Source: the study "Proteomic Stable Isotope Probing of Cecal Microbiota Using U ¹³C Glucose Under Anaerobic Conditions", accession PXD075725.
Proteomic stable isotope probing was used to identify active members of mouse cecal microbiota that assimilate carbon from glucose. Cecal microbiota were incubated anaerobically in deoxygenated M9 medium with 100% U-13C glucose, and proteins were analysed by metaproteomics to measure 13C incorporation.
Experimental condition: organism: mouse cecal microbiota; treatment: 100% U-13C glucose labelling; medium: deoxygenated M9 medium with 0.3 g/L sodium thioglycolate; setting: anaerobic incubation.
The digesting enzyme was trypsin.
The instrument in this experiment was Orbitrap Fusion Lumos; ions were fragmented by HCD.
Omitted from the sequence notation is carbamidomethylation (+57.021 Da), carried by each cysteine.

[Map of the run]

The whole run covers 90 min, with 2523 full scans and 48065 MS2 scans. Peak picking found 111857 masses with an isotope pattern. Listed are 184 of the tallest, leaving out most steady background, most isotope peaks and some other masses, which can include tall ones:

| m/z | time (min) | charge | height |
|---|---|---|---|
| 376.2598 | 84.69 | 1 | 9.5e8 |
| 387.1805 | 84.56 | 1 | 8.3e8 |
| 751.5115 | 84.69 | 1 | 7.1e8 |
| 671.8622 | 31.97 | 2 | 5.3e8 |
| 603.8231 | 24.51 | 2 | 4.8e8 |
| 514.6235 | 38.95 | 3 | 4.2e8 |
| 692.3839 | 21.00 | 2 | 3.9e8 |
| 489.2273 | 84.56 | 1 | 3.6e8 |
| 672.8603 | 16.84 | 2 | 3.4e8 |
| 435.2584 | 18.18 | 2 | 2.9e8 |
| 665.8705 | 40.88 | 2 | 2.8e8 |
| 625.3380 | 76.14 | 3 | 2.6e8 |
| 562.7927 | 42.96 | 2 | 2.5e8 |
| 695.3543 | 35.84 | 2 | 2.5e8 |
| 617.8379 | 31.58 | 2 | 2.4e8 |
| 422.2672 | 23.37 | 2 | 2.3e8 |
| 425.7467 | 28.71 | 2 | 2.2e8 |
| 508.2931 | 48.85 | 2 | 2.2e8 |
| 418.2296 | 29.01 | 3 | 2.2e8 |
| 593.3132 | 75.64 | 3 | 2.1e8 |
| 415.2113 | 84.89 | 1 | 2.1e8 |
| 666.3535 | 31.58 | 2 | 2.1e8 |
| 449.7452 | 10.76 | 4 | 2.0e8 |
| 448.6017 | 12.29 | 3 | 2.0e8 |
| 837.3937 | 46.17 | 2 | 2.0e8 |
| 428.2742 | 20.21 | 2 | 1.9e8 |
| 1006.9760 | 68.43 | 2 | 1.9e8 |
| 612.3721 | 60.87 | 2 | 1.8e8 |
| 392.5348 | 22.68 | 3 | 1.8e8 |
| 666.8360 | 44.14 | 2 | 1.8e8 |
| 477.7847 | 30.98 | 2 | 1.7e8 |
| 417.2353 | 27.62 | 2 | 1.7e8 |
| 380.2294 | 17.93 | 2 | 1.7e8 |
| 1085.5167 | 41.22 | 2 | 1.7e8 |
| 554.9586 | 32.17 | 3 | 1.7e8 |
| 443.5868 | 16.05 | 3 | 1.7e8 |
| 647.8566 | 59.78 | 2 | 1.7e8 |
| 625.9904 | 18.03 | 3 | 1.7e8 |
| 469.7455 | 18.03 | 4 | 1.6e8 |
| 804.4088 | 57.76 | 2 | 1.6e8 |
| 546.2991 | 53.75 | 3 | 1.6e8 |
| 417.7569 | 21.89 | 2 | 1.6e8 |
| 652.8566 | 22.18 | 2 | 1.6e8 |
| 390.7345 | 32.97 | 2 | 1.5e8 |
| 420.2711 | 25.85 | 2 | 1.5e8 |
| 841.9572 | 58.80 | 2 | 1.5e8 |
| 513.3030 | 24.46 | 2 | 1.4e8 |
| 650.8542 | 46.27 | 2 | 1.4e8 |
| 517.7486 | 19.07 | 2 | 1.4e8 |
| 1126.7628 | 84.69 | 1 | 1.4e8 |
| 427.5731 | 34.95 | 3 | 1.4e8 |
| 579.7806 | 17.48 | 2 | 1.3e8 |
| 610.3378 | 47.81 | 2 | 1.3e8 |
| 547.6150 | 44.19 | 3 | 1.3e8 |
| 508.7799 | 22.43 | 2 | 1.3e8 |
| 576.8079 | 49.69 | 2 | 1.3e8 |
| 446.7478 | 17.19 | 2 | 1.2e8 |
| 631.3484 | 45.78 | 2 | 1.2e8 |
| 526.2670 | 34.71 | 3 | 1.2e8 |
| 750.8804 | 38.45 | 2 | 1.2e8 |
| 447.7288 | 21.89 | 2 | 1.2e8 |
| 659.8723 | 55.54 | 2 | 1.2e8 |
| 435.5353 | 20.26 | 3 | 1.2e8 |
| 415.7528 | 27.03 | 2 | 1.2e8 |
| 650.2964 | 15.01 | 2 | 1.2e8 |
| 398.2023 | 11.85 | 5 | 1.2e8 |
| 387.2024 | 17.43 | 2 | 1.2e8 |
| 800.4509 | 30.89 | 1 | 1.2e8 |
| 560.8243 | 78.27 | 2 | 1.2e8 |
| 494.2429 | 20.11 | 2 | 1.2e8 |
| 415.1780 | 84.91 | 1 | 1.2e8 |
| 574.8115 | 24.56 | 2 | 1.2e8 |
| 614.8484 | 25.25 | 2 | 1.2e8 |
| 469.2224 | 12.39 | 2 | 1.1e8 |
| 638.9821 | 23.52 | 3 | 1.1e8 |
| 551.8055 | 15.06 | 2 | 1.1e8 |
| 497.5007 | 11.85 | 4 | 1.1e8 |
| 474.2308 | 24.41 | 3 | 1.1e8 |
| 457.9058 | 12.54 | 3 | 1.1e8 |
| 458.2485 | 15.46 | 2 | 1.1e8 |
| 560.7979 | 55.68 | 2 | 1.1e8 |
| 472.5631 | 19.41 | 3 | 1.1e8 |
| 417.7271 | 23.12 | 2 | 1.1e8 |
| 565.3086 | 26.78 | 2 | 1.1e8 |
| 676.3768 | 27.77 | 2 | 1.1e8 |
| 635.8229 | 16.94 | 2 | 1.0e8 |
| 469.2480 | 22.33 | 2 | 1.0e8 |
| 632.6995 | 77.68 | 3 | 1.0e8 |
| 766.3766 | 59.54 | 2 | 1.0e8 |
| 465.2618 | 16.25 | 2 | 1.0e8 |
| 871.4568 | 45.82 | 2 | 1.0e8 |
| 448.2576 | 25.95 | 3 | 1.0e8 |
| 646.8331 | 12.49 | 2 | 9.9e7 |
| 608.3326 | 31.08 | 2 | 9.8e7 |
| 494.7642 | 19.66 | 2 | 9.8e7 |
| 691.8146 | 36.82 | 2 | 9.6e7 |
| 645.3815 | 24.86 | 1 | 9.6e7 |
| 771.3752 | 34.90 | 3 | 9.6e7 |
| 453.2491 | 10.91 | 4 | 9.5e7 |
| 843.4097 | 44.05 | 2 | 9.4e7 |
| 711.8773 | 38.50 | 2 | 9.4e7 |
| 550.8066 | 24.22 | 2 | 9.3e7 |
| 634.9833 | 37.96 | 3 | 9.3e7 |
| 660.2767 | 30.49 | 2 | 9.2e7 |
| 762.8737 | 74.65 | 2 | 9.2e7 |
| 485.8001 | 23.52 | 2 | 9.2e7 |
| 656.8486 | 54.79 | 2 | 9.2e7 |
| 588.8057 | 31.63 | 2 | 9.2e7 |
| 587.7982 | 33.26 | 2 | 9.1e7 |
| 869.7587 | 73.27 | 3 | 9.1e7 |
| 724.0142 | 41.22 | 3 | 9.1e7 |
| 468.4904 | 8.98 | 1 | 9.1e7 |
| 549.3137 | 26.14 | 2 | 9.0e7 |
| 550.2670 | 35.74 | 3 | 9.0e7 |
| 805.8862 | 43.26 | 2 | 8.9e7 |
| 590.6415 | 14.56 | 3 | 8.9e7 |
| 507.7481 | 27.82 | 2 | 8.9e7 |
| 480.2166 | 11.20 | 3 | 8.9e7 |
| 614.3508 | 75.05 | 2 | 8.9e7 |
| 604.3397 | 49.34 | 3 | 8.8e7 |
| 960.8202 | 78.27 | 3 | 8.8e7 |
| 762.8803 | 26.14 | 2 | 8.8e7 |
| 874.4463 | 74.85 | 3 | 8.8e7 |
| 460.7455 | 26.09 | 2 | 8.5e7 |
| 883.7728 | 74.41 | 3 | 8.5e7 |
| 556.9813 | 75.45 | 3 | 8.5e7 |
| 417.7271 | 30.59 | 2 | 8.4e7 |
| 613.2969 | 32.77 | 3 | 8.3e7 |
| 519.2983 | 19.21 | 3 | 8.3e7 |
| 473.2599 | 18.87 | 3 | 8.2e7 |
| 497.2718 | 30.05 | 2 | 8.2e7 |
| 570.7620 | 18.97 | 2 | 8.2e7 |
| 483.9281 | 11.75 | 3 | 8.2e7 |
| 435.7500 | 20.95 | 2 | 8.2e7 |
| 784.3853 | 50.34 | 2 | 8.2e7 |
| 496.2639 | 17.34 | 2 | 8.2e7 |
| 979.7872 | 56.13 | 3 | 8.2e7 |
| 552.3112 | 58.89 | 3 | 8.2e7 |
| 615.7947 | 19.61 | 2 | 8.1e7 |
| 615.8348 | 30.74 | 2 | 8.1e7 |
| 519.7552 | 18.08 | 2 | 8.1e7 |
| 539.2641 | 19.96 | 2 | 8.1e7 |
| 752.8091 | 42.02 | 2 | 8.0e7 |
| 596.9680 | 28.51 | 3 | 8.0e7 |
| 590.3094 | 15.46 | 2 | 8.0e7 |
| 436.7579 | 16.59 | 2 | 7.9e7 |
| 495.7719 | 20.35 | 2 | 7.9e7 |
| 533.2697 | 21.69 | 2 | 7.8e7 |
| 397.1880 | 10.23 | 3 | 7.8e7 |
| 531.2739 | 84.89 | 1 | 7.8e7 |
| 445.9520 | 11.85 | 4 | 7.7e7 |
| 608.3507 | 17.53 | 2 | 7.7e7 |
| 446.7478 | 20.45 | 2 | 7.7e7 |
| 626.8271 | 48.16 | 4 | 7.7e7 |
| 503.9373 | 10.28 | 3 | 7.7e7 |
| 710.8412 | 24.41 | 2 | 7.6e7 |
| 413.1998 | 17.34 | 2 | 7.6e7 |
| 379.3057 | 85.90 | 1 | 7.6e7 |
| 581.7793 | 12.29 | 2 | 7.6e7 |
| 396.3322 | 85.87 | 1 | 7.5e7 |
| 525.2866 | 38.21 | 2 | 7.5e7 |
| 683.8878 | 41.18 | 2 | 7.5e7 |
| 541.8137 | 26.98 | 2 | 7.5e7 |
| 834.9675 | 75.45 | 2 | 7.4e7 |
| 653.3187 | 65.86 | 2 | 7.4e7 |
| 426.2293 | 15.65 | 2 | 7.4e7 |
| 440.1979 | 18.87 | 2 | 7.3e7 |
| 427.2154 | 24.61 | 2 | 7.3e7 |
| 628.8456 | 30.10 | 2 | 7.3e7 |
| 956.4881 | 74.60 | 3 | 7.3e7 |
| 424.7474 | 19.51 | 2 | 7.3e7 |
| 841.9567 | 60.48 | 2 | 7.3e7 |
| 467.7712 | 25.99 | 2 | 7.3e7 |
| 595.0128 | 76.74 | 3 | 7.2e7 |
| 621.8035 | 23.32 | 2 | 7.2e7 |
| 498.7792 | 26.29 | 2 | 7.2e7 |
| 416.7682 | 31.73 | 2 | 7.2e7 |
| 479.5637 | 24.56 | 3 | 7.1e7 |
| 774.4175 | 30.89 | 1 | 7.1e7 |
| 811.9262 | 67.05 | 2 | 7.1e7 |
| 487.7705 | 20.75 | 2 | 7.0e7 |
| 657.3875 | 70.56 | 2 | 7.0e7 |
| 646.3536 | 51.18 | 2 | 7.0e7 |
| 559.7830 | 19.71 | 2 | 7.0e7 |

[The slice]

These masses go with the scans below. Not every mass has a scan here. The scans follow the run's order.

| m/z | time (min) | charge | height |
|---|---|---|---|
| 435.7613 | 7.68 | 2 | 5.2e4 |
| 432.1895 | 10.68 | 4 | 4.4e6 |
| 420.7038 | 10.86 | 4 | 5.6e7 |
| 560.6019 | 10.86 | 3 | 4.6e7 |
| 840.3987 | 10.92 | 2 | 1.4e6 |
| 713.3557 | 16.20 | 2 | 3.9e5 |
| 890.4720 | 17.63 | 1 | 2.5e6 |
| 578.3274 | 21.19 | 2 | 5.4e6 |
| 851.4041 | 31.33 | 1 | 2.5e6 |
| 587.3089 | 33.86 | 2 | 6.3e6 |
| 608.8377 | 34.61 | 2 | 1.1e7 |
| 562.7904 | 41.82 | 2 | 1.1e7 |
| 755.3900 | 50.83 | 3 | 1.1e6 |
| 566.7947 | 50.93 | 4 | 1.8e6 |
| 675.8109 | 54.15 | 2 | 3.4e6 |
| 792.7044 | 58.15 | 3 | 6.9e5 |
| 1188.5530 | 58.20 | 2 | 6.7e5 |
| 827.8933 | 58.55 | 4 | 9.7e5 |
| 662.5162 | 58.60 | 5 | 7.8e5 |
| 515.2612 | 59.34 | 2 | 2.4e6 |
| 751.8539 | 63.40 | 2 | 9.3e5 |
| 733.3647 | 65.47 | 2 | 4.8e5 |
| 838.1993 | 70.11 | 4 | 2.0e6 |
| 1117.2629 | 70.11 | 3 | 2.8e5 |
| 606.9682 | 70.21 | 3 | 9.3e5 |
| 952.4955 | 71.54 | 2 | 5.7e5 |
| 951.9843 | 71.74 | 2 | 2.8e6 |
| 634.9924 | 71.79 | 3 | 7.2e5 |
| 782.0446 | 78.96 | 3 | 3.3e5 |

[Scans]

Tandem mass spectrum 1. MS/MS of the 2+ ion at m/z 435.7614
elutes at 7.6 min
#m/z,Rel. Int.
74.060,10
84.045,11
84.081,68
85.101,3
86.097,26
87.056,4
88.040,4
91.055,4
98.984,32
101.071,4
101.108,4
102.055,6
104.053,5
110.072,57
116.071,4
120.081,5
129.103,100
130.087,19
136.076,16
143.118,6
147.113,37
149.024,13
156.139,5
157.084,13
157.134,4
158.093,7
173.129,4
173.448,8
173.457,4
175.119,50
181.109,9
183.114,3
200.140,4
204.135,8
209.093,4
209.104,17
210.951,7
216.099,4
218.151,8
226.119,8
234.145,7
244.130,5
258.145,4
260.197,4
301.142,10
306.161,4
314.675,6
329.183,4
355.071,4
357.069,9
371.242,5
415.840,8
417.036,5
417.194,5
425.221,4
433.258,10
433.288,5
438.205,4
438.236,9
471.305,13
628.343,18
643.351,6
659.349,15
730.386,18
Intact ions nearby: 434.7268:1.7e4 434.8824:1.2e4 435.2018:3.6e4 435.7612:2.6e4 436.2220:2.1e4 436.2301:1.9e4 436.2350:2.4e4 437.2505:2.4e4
Peak identities: no ion series assigned
ID: none found

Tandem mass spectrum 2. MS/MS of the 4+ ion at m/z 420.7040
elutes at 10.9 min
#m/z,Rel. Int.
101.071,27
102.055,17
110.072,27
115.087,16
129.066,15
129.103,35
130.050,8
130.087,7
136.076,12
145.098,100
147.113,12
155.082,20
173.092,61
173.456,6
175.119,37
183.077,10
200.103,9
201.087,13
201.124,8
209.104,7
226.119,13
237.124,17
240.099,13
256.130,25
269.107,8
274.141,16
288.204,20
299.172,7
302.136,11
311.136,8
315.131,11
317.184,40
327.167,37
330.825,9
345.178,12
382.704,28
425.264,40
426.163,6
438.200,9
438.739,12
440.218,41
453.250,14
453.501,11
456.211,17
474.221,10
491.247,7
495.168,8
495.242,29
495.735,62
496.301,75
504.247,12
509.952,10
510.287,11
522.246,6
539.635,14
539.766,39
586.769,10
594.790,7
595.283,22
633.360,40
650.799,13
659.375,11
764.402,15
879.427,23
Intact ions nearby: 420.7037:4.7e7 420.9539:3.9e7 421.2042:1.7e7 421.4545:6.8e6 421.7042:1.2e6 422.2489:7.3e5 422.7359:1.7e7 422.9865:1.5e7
Peak identities: y1 +R (175.12); y2 +I (288.20); y3 +H (425.26); y4 +A (496.30); y5 +H (633.36); y5(2+) (317.18); y6 +M (764.40); y6(2+) (382.70); y7 +D (879.43); y7(2+) (440.22); y8(2+) +Q (504.25); y9(2+) +A (539.77); b2 +TA (173.09); b3 +T (274.14); b4 +A (345.18); b5 +E (474.22); y8-H2O(2+) (495.24); y8-NH3(2+) (495.74); y10-H2O(2+) (594.79); y10-NH3(2+) (595.28); b2-H2O (155.08); b3-H2O (256.13); b4-H2O (327.17); b5-H2O (456.21); a2 (145.10); int AE-H2O (183.08); int QA (200.10); int AE (201.09); int HA (209.10); int MH (269.11); int TAE (302.14); int AQD (315.13); Q immonium (101.07); E immonium (102.06); H immonium (110.07)
ID: TATAEQAQDMHAHIR (confident)

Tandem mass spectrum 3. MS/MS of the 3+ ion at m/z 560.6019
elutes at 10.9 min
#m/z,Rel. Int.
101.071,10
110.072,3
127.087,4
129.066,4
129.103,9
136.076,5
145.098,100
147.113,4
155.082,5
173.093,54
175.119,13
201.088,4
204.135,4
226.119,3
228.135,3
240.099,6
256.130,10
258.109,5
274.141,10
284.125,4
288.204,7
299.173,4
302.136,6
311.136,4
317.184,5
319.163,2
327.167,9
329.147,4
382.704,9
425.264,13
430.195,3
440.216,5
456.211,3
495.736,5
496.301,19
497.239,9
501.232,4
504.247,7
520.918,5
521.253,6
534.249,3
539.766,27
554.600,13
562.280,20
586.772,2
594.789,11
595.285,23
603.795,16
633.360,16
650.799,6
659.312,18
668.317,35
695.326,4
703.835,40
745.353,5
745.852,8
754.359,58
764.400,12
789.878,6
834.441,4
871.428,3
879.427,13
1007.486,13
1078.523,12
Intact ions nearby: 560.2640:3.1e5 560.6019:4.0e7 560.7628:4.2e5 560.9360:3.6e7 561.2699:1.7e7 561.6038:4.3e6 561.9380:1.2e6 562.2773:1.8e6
The same neutral mass as scan 2, at another charge and at about the same time. Shared peaks include that scan's y5, y5(2+), y6, y6(2+), y7, y7(2+), y8(2+) and y9(2+).
Peak identities: y1 +R (175.12); y2 +I (288.20); y3 +H (425.26); y4 +A (496.30); y5 +H (633.36); y5(2+) (317.18); y6 +M (764.40); y6(2+) (382.70); y7 +D (879.43); y7(2+) (440.22); y8 +Q (1007.49); y8(2+) (504.25); y9 +A (1078.52); y9(2+) (539.77); y10(2+) +Q (603.80); y11(2+) +E (668.32); y12(2+) +A (703.84); y13(2+) +T (754.36); y14(2+) +A (789.88); b2 +TA (173.09); b3 +T (274.14); y8-NH3(2+) (495.74); y10-H2O(2+) (594.79); y10-NH3(2+) (595.29); y11-H2O(2+) (659.31); y12-NH3(2+) (695.33); y13-H2O(2+) (745.35); y13-NH3(2+) (745.85); b2-H2O (155.08); b3-H2O (256.13); b4-H2O (327.17); b5-H2O (456.21); a2 (145.10); p-H2O(3+) (554.60); int AE (201.09); int EQ-H2O (240.10); int EQ (258.11); int TAE-H2O (284.13); int TAE (302.14); int AEQ-H2O (311.14); int AEQ (329.15); int TAEQ (430.20); Q immonium (101.07); H immonium (110.07)
ID: TATAEQAQDMHAHIR (confident)

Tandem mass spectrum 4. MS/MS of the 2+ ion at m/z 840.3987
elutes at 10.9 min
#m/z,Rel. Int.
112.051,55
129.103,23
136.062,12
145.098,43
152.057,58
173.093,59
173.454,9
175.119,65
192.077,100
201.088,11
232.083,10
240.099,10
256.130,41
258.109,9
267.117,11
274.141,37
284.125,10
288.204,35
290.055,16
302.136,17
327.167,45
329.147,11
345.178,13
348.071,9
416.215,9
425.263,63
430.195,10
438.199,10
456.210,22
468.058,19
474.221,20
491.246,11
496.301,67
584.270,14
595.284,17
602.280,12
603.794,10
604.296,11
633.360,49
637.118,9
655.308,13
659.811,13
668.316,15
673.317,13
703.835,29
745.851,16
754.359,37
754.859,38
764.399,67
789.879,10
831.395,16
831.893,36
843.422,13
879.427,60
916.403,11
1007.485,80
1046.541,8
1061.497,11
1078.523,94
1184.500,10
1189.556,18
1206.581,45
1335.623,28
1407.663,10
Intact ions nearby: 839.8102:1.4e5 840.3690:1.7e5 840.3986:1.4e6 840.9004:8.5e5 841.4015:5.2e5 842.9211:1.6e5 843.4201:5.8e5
Same neutral mass as scan 3, in a different charge state and at about the same time. The peaks in common include that scan's y7, y8, y9, y10(2+), y11(2+), y12(2+), y13(2+) and y14(2+).
Peak identities: y1 +R (175.12); y2 +I (288.20); y3 +H (425.26); y4 +A (496.30); y5 +H (633.36); y6 +M (764.40); y7 +D (879.43); y8 +Q (1007.49); y9 +A (1078.52); y10 +Q (1206.58); y10(2+) (603.79); y11 +E (1335.62); y11(2+) (668.32); y12(2+) +A (703.84); y13(2+) +T (754.36); y14(2+) +A (789.88); b2 +TA (173.09); b3 +T (274.14); b4 +A (345.18); b5 +E (474.22); b6 +Q (602.28); b7 +A (673.32); b9 +QD (916.40); b11 +MH (1184.50); y9-NH3 (1061.50); y10-NH3 (1189.56); y10-NH3(2+) (595.28); y13-NH3(2+) (745.85); b3-H2O (256.13); b4-H2O (327.17); b5-H2O (456.21); b6-H2O (584.27); b7-H2O (655.31); a2 (145.10); p-H2O(2+) (831.40); p-NH3(2+) (831.89); int AE (201.09); int EQ-H2O (240.10); int EQ (258.11); int TAE-H2O (284.13); int TAE (302.14); int AEQ (329.15); int TAEQ (430.20); y10(2+) iso1 (604.30); y13(2+) iso1 (754.86)
ID: TATAEQAQDMHAHIR (confident)

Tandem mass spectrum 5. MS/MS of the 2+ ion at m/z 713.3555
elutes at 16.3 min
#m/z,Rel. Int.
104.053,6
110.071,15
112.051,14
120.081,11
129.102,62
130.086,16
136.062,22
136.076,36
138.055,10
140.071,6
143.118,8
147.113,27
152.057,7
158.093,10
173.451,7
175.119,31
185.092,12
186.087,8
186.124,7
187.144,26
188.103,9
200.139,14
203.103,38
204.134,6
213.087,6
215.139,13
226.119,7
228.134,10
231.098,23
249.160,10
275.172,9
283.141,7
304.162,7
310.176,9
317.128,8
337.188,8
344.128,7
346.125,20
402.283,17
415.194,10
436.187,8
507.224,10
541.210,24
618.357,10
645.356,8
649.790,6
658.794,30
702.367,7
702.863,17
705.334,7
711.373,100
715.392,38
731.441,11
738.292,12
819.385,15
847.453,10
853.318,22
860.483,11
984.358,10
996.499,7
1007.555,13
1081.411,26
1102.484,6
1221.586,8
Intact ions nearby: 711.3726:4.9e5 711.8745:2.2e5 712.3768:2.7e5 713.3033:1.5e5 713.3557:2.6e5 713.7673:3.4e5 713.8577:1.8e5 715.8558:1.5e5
Peak identities: no ion series assigned
ID: no confident match

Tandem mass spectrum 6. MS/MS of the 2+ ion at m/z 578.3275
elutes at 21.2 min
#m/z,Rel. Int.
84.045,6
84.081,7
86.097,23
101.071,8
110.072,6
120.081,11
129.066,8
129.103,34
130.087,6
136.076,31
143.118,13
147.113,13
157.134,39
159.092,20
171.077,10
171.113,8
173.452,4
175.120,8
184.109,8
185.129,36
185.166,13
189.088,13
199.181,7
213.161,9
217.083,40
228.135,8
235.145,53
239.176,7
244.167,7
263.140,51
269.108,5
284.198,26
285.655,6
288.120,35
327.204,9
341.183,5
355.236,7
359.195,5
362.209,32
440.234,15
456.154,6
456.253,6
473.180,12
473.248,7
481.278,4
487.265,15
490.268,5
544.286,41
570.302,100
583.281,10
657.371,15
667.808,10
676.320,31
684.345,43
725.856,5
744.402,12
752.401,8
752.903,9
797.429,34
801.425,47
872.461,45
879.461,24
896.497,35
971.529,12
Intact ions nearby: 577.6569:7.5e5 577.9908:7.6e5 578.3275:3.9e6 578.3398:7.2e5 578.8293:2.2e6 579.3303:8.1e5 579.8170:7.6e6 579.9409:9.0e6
Peak identities: y1 +R (175.12); y4 +PTN (487.27); y5 +G (544.29); y6 +I (657.37); y7 +S (744.40); y8 +G (801.43); y9 +A (872.46); y10 +V (971.53); b2 +AL (185.13); b3 +V (284.20); b4 +A (355.24); b6-H2O (481.28); a2 (157.13); int VAG (228.14); L/I immonium (86.10)
ID: ALVAGSIGPTNR (confident)

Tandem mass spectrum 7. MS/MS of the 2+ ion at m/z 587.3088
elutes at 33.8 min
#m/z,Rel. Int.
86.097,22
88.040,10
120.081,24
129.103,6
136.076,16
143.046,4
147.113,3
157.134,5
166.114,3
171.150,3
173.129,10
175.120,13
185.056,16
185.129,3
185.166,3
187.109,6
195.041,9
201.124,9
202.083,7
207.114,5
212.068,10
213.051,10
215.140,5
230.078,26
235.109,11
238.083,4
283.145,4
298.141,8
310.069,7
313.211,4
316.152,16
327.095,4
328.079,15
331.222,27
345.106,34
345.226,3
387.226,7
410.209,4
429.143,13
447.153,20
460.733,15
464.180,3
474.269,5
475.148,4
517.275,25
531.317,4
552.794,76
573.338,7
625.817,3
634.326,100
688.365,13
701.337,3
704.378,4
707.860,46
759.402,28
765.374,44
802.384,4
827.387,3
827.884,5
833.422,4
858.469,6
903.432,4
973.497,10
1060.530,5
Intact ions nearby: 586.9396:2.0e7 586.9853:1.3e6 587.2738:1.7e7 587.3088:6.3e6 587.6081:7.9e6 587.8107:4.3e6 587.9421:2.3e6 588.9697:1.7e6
Peak identities: y1 +R (175.12); y3 +LG (345.23); y4 +E (474.27); y5 +V (573.34); y6 +D (688.37); y7 +A (759.40); y8 +V (858.47); y9 +D (973.50); y10 +S (1060.53); b2 +LS (201.12); b3 +D (316.15); b3-H2O (298.14); a2 (173.13); L/I immonium (86.10); D immonium (88.04)
ID: LSDVADVELGR (confident)

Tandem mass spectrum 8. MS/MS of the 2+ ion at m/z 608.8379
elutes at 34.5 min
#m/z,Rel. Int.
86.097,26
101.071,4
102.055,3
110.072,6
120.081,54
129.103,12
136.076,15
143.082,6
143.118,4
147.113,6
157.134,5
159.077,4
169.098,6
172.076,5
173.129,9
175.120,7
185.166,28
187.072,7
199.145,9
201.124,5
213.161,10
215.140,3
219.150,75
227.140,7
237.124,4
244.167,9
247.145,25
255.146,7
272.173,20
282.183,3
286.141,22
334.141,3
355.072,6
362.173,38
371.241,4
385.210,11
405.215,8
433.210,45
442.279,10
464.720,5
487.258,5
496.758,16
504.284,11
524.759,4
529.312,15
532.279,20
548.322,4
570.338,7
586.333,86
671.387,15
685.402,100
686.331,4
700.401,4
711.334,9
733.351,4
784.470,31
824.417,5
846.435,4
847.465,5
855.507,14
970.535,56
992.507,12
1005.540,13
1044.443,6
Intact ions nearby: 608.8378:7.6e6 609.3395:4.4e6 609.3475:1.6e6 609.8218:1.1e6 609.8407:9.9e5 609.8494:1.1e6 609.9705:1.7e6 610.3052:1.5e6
Peak identities: y1 +R (175.12); y2 +P (272.17); y3 +V (371.24); y5 +GT (529.31); y6 +G (586.33); y7 +V (685.40); y8 +V (784.47); y9 +A (855.51); y10 +D (970.54); b2 +FV (247.15); b3 +D (362.17); b4 +A (433.21); b5 +V (532.28); b9 (846.44); y2-NH3 (255.15); a2 (219.15); a4 (405.22); a5 (504.28); int GT (159.08); int TV-CO (173.13); int DA (187.07); int VV (199.15); int TV (201.12); int VDA (286.14); int VDAV (385.21); F immonium (120.08)
ID: FVDAVVGGTVPR (confident)

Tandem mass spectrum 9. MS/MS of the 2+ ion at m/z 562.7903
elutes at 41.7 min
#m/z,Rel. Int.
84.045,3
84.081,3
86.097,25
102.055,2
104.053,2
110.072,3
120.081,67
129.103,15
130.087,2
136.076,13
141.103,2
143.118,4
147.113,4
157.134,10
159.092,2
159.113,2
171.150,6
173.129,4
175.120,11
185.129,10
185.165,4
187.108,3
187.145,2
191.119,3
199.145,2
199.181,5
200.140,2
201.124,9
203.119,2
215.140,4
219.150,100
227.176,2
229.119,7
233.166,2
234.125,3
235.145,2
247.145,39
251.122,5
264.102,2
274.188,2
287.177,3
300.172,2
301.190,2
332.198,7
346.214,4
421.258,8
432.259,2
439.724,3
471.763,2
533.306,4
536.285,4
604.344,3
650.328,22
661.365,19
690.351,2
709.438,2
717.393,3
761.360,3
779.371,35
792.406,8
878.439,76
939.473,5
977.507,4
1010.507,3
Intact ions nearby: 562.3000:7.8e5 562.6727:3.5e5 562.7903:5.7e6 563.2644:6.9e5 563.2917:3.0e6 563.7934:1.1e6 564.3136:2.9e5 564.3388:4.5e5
Peak identities: y1 +R (175.12); y2 +V (274.19); y3 +F (421.26); y4 +D (536.29); y5 +N (650.33); y6 +E (779.37); y7 +V (878.44); y7(2+) (439.72); y8 +V (977.51); b2 +FV (247.15); b3 +V (346.21); y6-H2O (761.36); a2 (219.15); int VV-CO (171.15); int VV (199.15); int VE-CO (201.12); int VE (229.12); E-H2O immonium (84.05); E immonium (102.06); F immonium (120.08)
ID: FVVENDFVR (confident)
Looks chimeric with: IAFMGATSIGR (2+), giving b2 (185.13); b3 (332.20); y4 (432.26); y5 (533.31); y6 (604.34); y7 (661.37); y8 (792.41); y9 (939.47); y10 (1010.51)

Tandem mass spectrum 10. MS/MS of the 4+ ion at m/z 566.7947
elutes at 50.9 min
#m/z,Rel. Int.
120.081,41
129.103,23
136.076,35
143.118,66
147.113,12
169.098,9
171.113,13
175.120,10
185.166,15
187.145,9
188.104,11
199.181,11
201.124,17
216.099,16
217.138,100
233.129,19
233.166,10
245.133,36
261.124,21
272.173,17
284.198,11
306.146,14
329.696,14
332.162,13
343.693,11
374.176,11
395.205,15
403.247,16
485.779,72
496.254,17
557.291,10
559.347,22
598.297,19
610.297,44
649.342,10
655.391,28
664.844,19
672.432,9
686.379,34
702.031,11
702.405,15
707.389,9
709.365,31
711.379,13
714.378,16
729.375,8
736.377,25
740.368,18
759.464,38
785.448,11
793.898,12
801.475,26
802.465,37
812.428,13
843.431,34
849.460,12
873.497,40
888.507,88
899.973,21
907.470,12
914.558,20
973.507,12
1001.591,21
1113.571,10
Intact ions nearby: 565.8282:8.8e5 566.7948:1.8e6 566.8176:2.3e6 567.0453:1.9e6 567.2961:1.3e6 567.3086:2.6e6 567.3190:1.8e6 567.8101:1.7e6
Peak identities: y1 +R (175.12); y3 +GY (395.21); y4 +T (496.25); y5 +N (610.30); y6 +V (709.37); y13(2+) (740.37); b3 +FRV (403.25); b5 +PW (686.38); b5(2+) (343.69); b6 +V (785.45); b11(2+) (664.84); b12(2+) +V (714.38); F immonium (120.08); Y immonium (136.08)
ID: FRVPWVDDKGQVQVNTGYR (confident)
Looks chimeric with: MLESIGLLEK (2+), giving y1 (147.11); b2 (245.13); b3 (374.18); y5 (559.35); y6 (672.43); y7 (759.46); y8 (888.51); y9 (1001.59)

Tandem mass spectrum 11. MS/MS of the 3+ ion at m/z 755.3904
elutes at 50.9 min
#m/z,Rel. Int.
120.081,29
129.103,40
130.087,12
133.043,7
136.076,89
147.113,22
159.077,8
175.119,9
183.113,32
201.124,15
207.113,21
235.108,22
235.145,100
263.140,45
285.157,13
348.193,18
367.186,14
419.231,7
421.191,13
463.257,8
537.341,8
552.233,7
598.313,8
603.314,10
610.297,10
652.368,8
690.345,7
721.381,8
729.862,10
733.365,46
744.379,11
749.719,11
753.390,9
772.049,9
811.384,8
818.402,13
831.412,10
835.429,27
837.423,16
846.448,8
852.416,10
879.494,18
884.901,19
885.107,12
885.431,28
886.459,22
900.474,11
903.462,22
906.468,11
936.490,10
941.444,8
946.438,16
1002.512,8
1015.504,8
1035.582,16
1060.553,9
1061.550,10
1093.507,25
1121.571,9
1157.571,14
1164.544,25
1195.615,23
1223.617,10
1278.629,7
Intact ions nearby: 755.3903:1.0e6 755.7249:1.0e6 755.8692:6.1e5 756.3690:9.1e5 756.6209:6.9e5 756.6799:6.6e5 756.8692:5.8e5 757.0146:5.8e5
Peak identities: y1 +R (175.12); y5 (610.30); y7 +QV (837.42); y8 +V (936.49); y10 +GQ (1121.57); b7 (900.47); b8 +D (1015.50); p-NH3(3+) (749.72); F immonium (120.08); Y immonium (136.08)
ID: FRVPWVDDKGQVQVNTGYR (probable)
Looks chimeric with: AYIAFDSPEELEK (2+), giving y1 (147.11); b2 (235.11); b3 (348.19); b4 (419.23); y6 (744.38); y7 (831.41); y8 (946.44); y9 (1093.51); y10 (1164.54)

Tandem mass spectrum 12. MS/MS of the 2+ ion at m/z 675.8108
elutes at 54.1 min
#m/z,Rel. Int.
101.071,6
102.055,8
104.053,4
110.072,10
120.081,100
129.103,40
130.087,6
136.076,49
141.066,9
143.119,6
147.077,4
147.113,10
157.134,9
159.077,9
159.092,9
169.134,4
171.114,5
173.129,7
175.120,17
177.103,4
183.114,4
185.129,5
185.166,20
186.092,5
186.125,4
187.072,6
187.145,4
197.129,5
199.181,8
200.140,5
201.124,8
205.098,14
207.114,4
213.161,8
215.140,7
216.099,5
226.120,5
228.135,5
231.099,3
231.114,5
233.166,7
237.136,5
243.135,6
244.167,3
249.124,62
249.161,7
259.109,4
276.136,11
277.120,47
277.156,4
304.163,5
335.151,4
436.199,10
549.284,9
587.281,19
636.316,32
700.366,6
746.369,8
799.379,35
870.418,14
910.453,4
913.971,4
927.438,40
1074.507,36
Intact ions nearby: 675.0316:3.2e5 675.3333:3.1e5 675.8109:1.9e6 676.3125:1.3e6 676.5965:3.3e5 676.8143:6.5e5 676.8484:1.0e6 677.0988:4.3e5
Peak identities: y1 +R (175.12); y2 +C (335.15); y3 +T (436.20); y4 +L (549.28); y5 +S (636.32); y6 +Y (799.38); y7 +A (870.42); y8 +G (927.44); y9 +F (1074.51); b2 +FE (277.12); b2-H2O (259.11); a2 (249.12); int SL-CO (173.13); int FG-CO (177.10); int SL-H2O (183.11); int LT-CO (187.15); int LT-H2O (197.13); int SL (201.12); int FG (205.10); int LT (215.14); int FGA (276.14); E immonium (102.06); F immonium (120.08); Y immonium (136.08)
ID: FEFGAYSLTCR (confident)

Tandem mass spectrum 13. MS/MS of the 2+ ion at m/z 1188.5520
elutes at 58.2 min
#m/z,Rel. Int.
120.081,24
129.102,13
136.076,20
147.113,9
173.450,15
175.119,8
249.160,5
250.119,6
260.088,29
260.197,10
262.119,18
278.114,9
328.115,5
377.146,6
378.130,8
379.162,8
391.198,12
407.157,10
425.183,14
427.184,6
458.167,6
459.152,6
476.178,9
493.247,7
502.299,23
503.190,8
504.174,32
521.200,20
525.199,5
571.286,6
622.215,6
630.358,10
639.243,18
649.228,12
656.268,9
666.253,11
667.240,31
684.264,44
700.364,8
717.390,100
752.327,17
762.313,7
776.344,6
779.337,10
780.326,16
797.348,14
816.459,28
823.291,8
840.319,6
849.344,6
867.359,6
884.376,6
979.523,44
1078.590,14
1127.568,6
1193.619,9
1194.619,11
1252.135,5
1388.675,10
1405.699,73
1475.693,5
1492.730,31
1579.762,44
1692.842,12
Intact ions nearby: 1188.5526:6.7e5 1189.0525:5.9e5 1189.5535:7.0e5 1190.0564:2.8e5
Peak identities: y1 +K (147.11); y2 +I (260.20); y4 +NQ (502.30); y5 +Q (630.36); y6 +S (717.39); y7 +V (816.46); y8 +Y (979.52); y9 +V (1078.59); y10 +D (1193.62); y12 +PD (1405.70); y13 +S (1492.73); y14 +S (1579.76); y15 +L (1692.84); b3 +SGD (260.09); b4 +F (407.16); b5 +N (521.20); b6 +Y (684.26); b7 +L (797.35); b8 +S (884.38); y1-H2O (129.10); y6-NH3 (700.36); y12-NH3 (1388.68); y13-NH3 (1475.69); b5-H2O (503.19); b5-NH3 (504.17); b6-H2O (666.25); b6-NH3 (667.24); b7-H2O (779.34); b7-NH3 (780.33); b8-NH3 (867.36); a4 (379.16); a6 (656.27); int NY-CO (250.12); int FN (262.12); int NY (278.11); int PDD (328.12); int DFN (377.15); int NYL (391.20); int FNY (425.18); int PDDV (427.18); F immonium (120.08); Y immonium (136.08); y10 iso1 (1194.62)
ID: SGDFNYLSSPDDVYVSQNQIK (confident)

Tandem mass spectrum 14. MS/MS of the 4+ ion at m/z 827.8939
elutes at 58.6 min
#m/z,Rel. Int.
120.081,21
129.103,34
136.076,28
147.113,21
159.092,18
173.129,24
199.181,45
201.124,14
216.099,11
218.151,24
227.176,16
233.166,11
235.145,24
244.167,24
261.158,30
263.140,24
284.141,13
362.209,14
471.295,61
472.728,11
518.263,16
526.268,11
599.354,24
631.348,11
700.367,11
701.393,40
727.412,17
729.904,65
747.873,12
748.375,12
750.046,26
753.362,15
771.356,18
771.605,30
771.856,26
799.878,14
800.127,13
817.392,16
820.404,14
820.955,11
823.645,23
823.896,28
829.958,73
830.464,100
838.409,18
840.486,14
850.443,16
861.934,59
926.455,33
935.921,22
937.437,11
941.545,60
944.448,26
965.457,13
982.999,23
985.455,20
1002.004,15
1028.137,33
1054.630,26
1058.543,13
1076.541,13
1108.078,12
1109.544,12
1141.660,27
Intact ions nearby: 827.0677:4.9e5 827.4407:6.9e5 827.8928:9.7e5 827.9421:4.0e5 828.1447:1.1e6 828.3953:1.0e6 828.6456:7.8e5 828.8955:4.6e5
Peak identities: y1 +K (147.11); y2 +A (218.15); y16(2+) (935.92); y17(2+) +V (985.46); y27(3+) (1028.14); y27(4+) (771.36); b2 +II (227.18); b8 (838.41); y1-H2O (129.10); y2-NH3 (201.12); b8-H2O (820.40); a2 (199.18); p-NH3(4+) (823.65); F immonium (120.08); Y immonium (136.08); W immonium (159.09); y27(4+) iso1 (771.61); y27(4+) iso2 (771.86); p-NH3(4+) iso1 (823.90)
ID: IISDHSGQPFEKVEADSDRDYWMIAAEAK (possible)

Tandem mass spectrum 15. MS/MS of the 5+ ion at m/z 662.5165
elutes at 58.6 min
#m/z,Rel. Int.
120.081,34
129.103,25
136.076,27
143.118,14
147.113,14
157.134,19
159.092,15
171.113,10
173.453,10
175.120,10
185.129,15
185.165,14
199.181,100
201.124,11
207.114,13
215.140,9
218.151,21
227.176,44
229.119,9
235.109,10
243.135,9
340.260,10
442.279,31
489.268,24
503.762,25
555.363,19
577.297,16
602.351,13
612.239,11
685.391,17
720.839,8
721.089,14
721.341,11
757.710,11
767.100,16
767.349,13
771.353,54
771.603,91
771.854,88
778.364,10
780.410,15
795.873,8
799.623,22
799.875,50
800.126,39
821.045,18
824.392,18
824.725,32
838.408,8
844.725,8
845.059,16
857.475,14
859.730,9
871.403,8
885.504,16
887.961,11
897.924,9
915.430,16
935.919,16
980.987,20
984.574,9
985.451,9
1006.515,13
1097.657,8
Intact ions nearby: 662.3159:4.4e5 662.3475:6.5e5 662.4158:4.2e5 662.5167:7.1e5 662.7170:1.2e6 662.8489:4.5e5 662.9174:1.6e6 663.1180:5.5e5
Peak identities: y1 +K (147.11); y2 +A (218.15); y5 +AAE (489.27); y6 +I (602.35); y13(2+) (778.36); y15(2+) +AD (871.40); y16(2+) +E (935.92); y17(2+) +V (985.45); y21(3+) (824.39); b2 +II (227.18); b8 (838.41); y1-H2O (129.10); y2-NH3 (201.12); a2 (199.18); F immonium (120.08); Y immonium (136.08); W immonium (159.09); y21(3+) iso1 (824.73)
ID: IISDHSGQPFEKVEADSDRDYWMIAAEAK (probable)

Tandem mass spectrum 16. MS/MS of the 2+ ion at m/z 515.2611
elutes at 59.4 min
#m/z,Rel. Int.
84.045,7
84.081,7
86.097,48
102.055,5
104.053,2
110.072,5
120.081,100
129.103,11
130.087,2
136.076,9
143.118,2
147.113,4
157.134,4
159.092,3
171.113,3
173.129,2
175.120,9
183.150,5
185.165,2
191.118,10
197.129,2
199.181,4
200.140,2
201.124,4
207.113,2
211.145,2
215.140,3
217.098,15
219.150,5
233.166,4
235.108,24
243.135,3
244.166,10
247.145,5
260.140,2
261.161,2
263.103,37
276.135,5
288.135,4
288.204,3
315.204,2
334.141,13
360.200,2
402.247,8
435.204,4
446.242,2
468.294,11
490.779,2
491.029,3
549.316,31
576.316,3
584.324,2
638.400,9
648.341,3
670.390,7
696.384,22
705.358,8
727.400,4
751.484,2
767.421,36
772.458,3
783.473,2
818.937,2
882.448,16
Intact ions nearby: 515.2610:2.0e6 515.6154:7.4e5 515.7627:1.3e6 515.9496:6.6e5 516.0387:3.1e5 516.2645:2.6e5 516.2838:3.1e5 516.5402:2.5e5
Peak identities: y1 +R (175.12); y2 +I (288.20); y3 +N (402.25); y4 +F (549.32); y5 +F (696.38); y6 +A (767.42); y7 +D (882.45); b2 +FD (263.10); b3 +A (334.14); a2 (235.11); L/I immonium (86.10); F immonium (120.08)
ID: FDAFFNIR (confident)

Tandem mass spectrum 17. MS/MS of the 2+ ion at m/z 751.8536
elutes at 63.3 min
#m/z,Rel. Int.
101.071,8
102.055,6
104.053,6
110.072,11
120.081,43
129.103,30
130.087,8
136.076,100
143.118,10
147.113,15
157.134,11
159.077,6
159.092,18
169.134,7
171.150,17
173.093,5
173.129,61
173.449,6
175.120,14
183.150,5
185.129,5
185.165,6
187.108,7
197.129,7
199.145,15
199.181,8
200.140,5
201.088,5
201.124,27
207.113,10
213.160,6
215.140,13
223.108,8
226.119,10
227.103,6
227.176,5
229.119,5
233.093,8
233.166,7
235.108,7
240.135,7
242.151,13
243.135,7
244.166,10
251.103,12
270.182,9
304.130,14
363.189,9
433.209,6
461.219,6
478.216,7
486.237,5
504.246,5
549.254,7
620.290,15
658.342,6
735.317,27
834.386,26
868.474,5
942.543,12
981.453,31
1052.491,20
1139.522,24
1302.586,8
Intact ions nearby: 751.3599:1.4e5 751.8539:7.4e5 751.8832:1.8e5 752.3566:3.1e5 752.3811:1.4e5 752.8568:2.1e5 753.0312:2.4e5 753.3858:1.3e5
Peak identities: y1 +K (147.11); y3 +SE (363.19); y4 +D (478.22); y5 +A (549.25); y6 +A (620.29); y7 +D (735.32); y8 +V (834.39); y9 +F (981.45); y10 +A (1052.49); y11 +S (1139.52); y12 +Y (1302.59); b2 +SL (201.12); y1-H2O (129.10); y1-NH3 (130.09); b4-H2O (433.21); b5-H2O (504.25); a2 (173.13); int SA (159.08); int YS-CO (223.11); int YS-H2O (233.09); int YS (251.10); E immonium (102.06); F immonium (120.08); Y immonium (136.08)
ID: SLYSAFVDAADSEK (confident)

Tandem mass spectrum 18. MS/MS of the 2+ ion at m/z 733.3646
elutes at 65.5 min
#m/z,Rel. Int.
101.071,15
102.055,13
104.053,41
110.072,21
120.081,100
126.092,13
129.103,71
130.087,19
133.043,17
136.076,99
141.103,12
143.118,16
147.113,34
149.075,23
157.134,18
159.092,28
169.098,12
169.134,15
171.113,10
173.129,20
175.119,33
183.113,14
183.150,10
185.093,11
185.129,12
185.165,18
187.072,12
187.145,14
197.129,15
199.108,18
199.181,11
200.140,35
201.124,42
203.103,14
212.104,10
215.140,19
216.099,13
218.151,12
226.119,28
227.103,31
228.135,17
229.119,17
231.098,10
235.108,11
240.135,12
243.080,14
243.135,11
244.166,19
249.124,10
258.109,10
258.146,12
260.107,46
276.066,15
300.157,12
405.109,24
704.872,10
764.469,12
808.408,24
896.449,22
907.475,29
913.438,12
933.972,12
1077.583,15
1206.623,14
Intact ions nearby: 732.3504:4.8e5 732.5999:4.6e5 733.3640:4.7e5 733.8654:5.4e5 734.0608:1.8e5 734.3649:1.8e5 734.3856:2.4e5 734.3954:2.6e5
Peak identities: y1 +K (147.11); y2 +A (218.15); y7 (808.41); y8 +V (907.48); y10 +GL (1077.58); y11 +E (1206.62); b2 +MQ (260.11); y1-H2O (129.10); y1-NH3 (130.09); y2-H2O (200.14); y2-NH3 (201.12); b2-NH3 (243.08); int EGL (300.16); Q immonium (101.07); E immonium (102.06); M immonium (104.05)
ID: MQEGLVSLMQMAK (confident)

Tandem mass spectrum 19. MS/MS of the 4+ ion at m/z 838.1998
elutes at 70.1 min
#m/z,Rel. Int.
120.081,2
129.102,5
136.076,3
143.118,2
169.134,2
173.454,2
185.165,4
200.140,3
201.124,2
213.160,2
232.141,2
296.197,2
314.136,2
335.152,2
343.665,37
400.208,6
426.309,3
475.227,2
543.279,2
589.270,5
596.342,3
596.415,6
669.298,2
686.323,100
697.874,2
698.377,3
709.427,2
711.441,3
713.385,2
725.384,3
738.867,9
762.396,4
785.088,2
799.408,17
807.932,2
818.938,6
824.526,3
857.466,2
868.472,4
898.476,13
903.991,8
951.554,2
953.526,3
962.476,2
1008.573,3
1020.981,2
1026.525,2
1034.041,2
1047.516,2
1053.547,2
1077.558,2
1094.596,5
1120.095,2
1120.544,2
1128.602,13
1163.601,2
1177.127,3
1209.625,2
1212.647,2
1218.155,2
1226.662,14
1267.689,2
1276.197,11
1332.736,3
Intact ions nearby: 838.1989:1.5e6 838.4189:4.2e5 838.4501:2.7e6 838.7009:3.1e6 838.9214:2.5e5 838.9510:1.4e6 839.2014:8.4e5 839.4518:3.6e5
Peak identities: y2 +GR (232.14); y4 +NE (475.23); y5 +N (589.27); y6 +P (686.32); y6(2+) (343.67); y7 +I (799.41); y7(2+) (400.21); y8 +V (898.48); y10 +PV (1094.60); y11 +D (1209.63); y13(2+) +GK (697.87); y14(2+) +E (762.40); y15(2+) +L (818.94); y16(2+) +V (868.47); y17(2+) +A (903.99); y18(2+) +V (953.53); b2 +AK (200.14); b4 +II (426.31); b6 +GI (596.42); b7 +D (711.44); b8 +L (824.53); b16(2+) (807.93); b17(2+) +V (857.47); b22(2+) (1128.60); b23(2+) +P (1177.13); b23(3+) (785.09); b24(2+) +V (1226.66); b25(2+) +V (1276.20); b26(2+) +I (1332.74); y6-NH3 (669.30); y6-NH3(2+) (335.15); b3-NH3 (296.20); b13-NH3 (1267.69); b22-NH3(2+) (1120.10); b24-NH3(2+) (1218.16); int VL-CO (185.17); int VL (213.16); y13(2+) iso1 (698.38)
ID: AKIIGIDLGTTNSCVAVLEGKDPVVIPNNEGR (confident)

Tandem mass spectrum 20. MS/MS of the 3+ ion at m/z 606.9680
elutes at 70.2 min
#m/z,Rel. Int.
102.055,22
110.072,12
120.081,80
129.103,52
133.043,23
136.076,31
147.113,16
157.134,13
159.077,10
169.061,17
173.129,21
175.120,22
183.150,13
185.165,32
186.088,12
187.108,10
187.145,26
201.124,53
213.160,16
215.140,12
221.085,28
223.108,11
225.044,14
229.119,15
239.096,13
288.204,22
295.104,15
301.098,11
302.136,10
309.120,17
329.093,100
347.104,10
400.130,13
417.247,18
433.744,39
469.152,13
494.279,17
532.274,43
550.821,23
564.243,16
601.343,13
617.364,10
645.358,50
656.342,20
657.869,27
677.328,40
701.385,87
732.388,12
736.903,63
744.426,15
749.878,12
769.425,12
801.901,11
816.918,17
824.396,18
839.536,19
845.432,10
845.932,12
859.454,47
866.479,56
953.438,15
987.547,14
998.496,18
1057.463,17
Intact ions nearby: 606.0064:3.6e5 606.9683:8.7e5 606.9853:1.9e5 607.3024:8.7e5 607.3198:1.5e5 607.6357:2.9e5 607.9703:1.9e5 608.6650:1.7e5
Peak identities: y1 +R (175.12); y2 +L (288.20); y3 +E (417.25); y4 +D (532.27); y5 +I (645.36); y6 +V (744.43); y7 +D (859.45); y8 +K (987.55); y8(2+) (494.28); y9(2+) +L (550.82); y11(2+) +VD (657.87); y12(2+) +S (701.39); y13(2+) +A (736.90); y14(2+) +C (816.92); y15(2+) +G (845.43); b3 +EGC (347.10); b2-H2O (169.06); b3-H2O (329.09); b4-H2O (400.13); b10-H2O (1057.46); a1 (102.06); a2 (159.08); int VI-CO (185.17); int SV (187.11); int DL-CO (201.12); int VI (213.16); int DL (229.12); int SVD (302.14); C(cam) immonium (133.04); y15(2+) iso1 (845.93)
ID: EGCASVDLKDVIDELR (confident)

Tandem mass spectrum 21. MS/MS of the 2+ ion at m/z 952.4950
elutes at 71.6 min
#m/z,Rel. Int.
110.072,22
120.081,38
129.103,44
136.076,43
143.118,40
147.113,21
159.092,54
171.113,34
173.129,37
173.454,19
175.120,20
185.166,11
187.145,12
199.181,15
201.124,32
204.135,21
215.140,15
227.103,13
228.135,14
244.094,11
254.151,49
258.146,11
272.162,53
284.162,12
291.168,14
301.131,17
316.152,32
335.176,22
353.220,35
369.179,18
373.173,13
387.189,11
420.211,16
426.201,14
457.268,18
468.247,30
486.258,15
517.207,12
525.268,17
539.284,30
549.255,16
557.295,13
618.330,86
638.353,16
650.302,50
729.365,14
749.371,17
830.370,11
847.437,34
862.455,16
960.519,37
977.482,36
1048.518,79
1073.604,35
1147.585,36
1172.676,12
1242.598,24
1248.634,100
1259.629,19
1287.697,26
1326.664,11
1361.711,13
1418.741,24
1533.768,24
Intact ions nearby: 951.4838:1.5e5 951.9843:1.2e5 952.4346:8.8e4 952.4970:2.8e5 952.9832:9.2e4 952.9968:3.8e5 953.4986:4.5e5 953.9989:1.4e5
Peak identities: y1 +K (147.11); y2 +G (204.14); y3 +M (335.18); y6 +PSV (618.33); y8 +TQ (847.44); y9 +I (960.52); y10 +I (1073.60); y11 +V (1172.68); y12 +D (1287.70); b3 +GGW (301.13); b5 +TD (517.21); b8 +VDV (830.37); y1-H2O (129.10); y7-NH3 (729.37); int PSV (284.16); int TDV (316.15); W immonium (159.09)
ID: GGWTDVDVIITQPSVMGK picked at isotope +1 (probable)

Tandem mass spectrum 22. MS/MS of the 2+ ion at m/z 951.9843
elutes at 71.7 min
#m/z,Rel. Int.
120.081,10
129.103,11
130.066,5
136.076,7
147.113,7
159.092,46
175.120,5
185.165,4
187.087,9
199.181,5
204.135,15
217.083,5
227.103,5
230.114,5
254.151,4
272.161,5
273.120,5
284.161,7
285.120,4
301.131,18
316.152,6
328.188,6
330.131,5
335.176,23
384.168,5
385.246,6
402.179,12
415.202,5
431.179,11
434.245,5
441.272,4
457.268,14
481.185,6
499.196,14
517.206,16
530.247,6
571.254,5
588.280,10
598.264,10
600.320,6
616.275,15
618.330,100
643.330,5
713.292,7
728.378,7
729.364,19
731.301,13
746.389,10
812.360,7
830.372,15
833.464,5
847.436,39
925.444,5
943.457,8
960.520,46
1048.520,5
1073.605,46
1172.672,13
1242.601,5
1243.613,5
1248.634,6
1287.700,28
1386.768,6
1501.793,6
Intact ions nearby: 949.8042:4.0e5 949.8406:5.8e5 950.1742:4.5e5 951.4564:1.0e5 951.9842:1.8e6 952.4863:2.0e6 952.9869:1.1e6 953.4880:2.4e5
Peak identities: y1 +K (147.11); y2 +G (204.14); y3 +M (335.18); y4 +V (434.25); y6 +PS (618.33); y7 +Q (746.39); y8 +T (847.44); y9 +I (960.52); y10 +I (1073.61); y11 +V (1172.67); y12 +D (1287.70); y13 +V (1386.77); y14 +D (1501.79); b3 +GGW (301.13); b4 +T (402.18); b5 +D (517.21); b6 +V (616.28); b7 +D (731.30); b8 +V (830.37); b9 +I (943.46); y1-H2O (129.10); y6-H2O (600.32); y7-H2O (728.38); y7-NH3 (729.36); b4-H2O (384.17); b5-H2O (499.20); b6-H2O (598.26); b7-H2O (713.29); b8-H2O (812.36); b9-H2O (925.44); a6 (588.28); int TD (217.08); int TQ (230.11); int PSV (284.16); int TDV (316.15); int DVI (328.19); int DVD (330.13); int PSVM (415.20); int TDVD (431.18); int DVII (441.27); W immonium (159.09)
ID: GGWTDVDVIITQPSVMGK (confident)

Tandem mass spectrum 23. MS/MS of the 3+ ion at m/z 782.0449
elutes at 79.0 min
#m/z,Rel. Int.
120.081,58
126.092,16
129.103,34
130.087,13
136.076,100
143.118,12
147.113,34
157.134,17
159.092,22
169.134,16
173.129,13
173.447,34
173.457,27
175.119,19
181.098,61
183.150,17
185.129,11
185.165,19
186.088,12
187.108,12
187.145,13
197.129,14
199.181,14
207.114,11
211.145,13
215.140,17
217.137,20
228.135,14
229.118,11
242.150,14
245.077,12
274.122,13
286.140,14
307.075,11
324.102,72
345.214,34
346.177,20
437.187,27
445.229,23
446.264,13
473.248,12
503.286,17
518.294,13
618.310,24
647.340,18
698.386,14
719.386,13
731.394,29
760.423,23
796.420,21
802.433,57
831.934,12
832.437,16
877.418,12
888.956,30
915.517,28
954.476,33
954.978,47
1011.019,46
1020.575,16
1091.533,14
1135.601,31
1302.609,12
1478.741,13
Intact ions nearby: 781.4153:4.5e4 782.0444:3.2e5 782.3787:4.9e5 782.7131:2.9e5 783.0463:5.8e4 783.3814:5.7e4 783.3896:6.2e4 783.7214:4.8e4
Peak identities: y1 +K (147.11); y4 +NKE (518.29); y5 +E (647.34); y6 +L (760.42); y8 +FL (1020.58); y9 +D (1135.60); y12 +DDI (1478.74); y13(2+) +L (796.42); y14(2+) +A (831.93); y15(2+) +N (888.96); y16(2+) +M (954.48); y17(2+) +L (1011.02); b2 +YC (324.10); b3 +L (437.19); y1-H2O (129.10); y1-NH3 (130.09); int FLLE (503.29); F immonium (120.08); Y immonium (136.08); y14(2+) iso1 (832.44); y16(2+) iso1 (954.98)
ID: YCLMNALDDIDFLLENKEK (confident)

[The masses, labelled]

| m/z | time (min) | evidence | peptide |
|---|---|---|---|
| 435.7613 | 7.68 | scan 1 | no label |
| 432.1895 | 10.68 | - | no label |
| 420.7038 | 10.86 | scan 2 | TATAEQAQDMHAHIR |
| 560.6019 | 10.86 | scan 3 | TATAEQAQDMHAHIR |
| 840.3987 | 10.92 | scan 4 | TATAEQAQDMHAHIR |
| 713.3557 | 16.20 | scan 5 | no label |
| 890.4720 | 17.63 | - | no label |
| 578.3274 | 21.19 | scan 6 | ALVAGSIGPTNR |
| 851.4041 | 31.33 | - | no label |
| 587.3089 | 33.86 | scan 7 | LSDVADVELGR |
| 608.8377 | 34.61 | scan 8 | FVDAVVGGTVPR |
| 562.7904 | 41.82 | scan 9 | FVVENDFVR |
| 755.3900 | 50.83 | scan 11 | FRVPWVDDKGQVQVNTGYR |
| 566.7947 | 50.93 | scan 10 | FRVPWVDDKGQVQVNTGYR |
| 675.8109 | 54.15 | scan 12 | FEFGAYSLTCR |
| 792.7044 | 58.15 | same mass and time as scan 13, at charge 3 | SGDFNYLSSPDDVYVSQNQIK |
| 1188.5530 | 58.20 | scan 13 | SGDFNYLSSPDDVYVSQNQIK |
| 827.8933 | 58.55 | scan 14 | IISDHSGQPFEKVEADSDRDYWMIAAEAK (uncertain) |
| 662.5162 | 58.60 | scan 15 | IISDHSGQPFEKVEADSDRDYWMIAAEAK |
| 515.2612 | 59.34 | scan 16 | FDAFFNIR |
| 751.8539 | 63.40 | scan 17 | SLYSAFVDAADSEK |
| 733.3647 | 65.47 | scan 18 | MQEGLVSLMQMAK |
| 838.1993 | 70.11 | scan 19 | AKIIGIDLGTTNSCVAVLEGKDPVVIPNNEGR |
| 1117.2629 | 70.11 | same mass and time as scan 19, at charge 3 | AKIIGIDLGTTNSCVAVLEGKDPVVIPNNEGR |
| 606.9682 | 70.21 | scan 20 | EGCASVDLKDVIDELR |
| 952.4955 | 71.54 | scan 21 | GGWTDVDVIITQPSVMGK picked at isotope +1 |
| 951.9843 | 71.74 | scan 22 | GGWTDVDVIITQPSVMGK |
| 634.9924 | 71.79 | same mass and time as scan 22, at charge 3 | GGWTDVDVIITQPSVMGK |
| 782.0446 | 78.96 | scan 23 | YCLMNALDDIDFLLENKEK |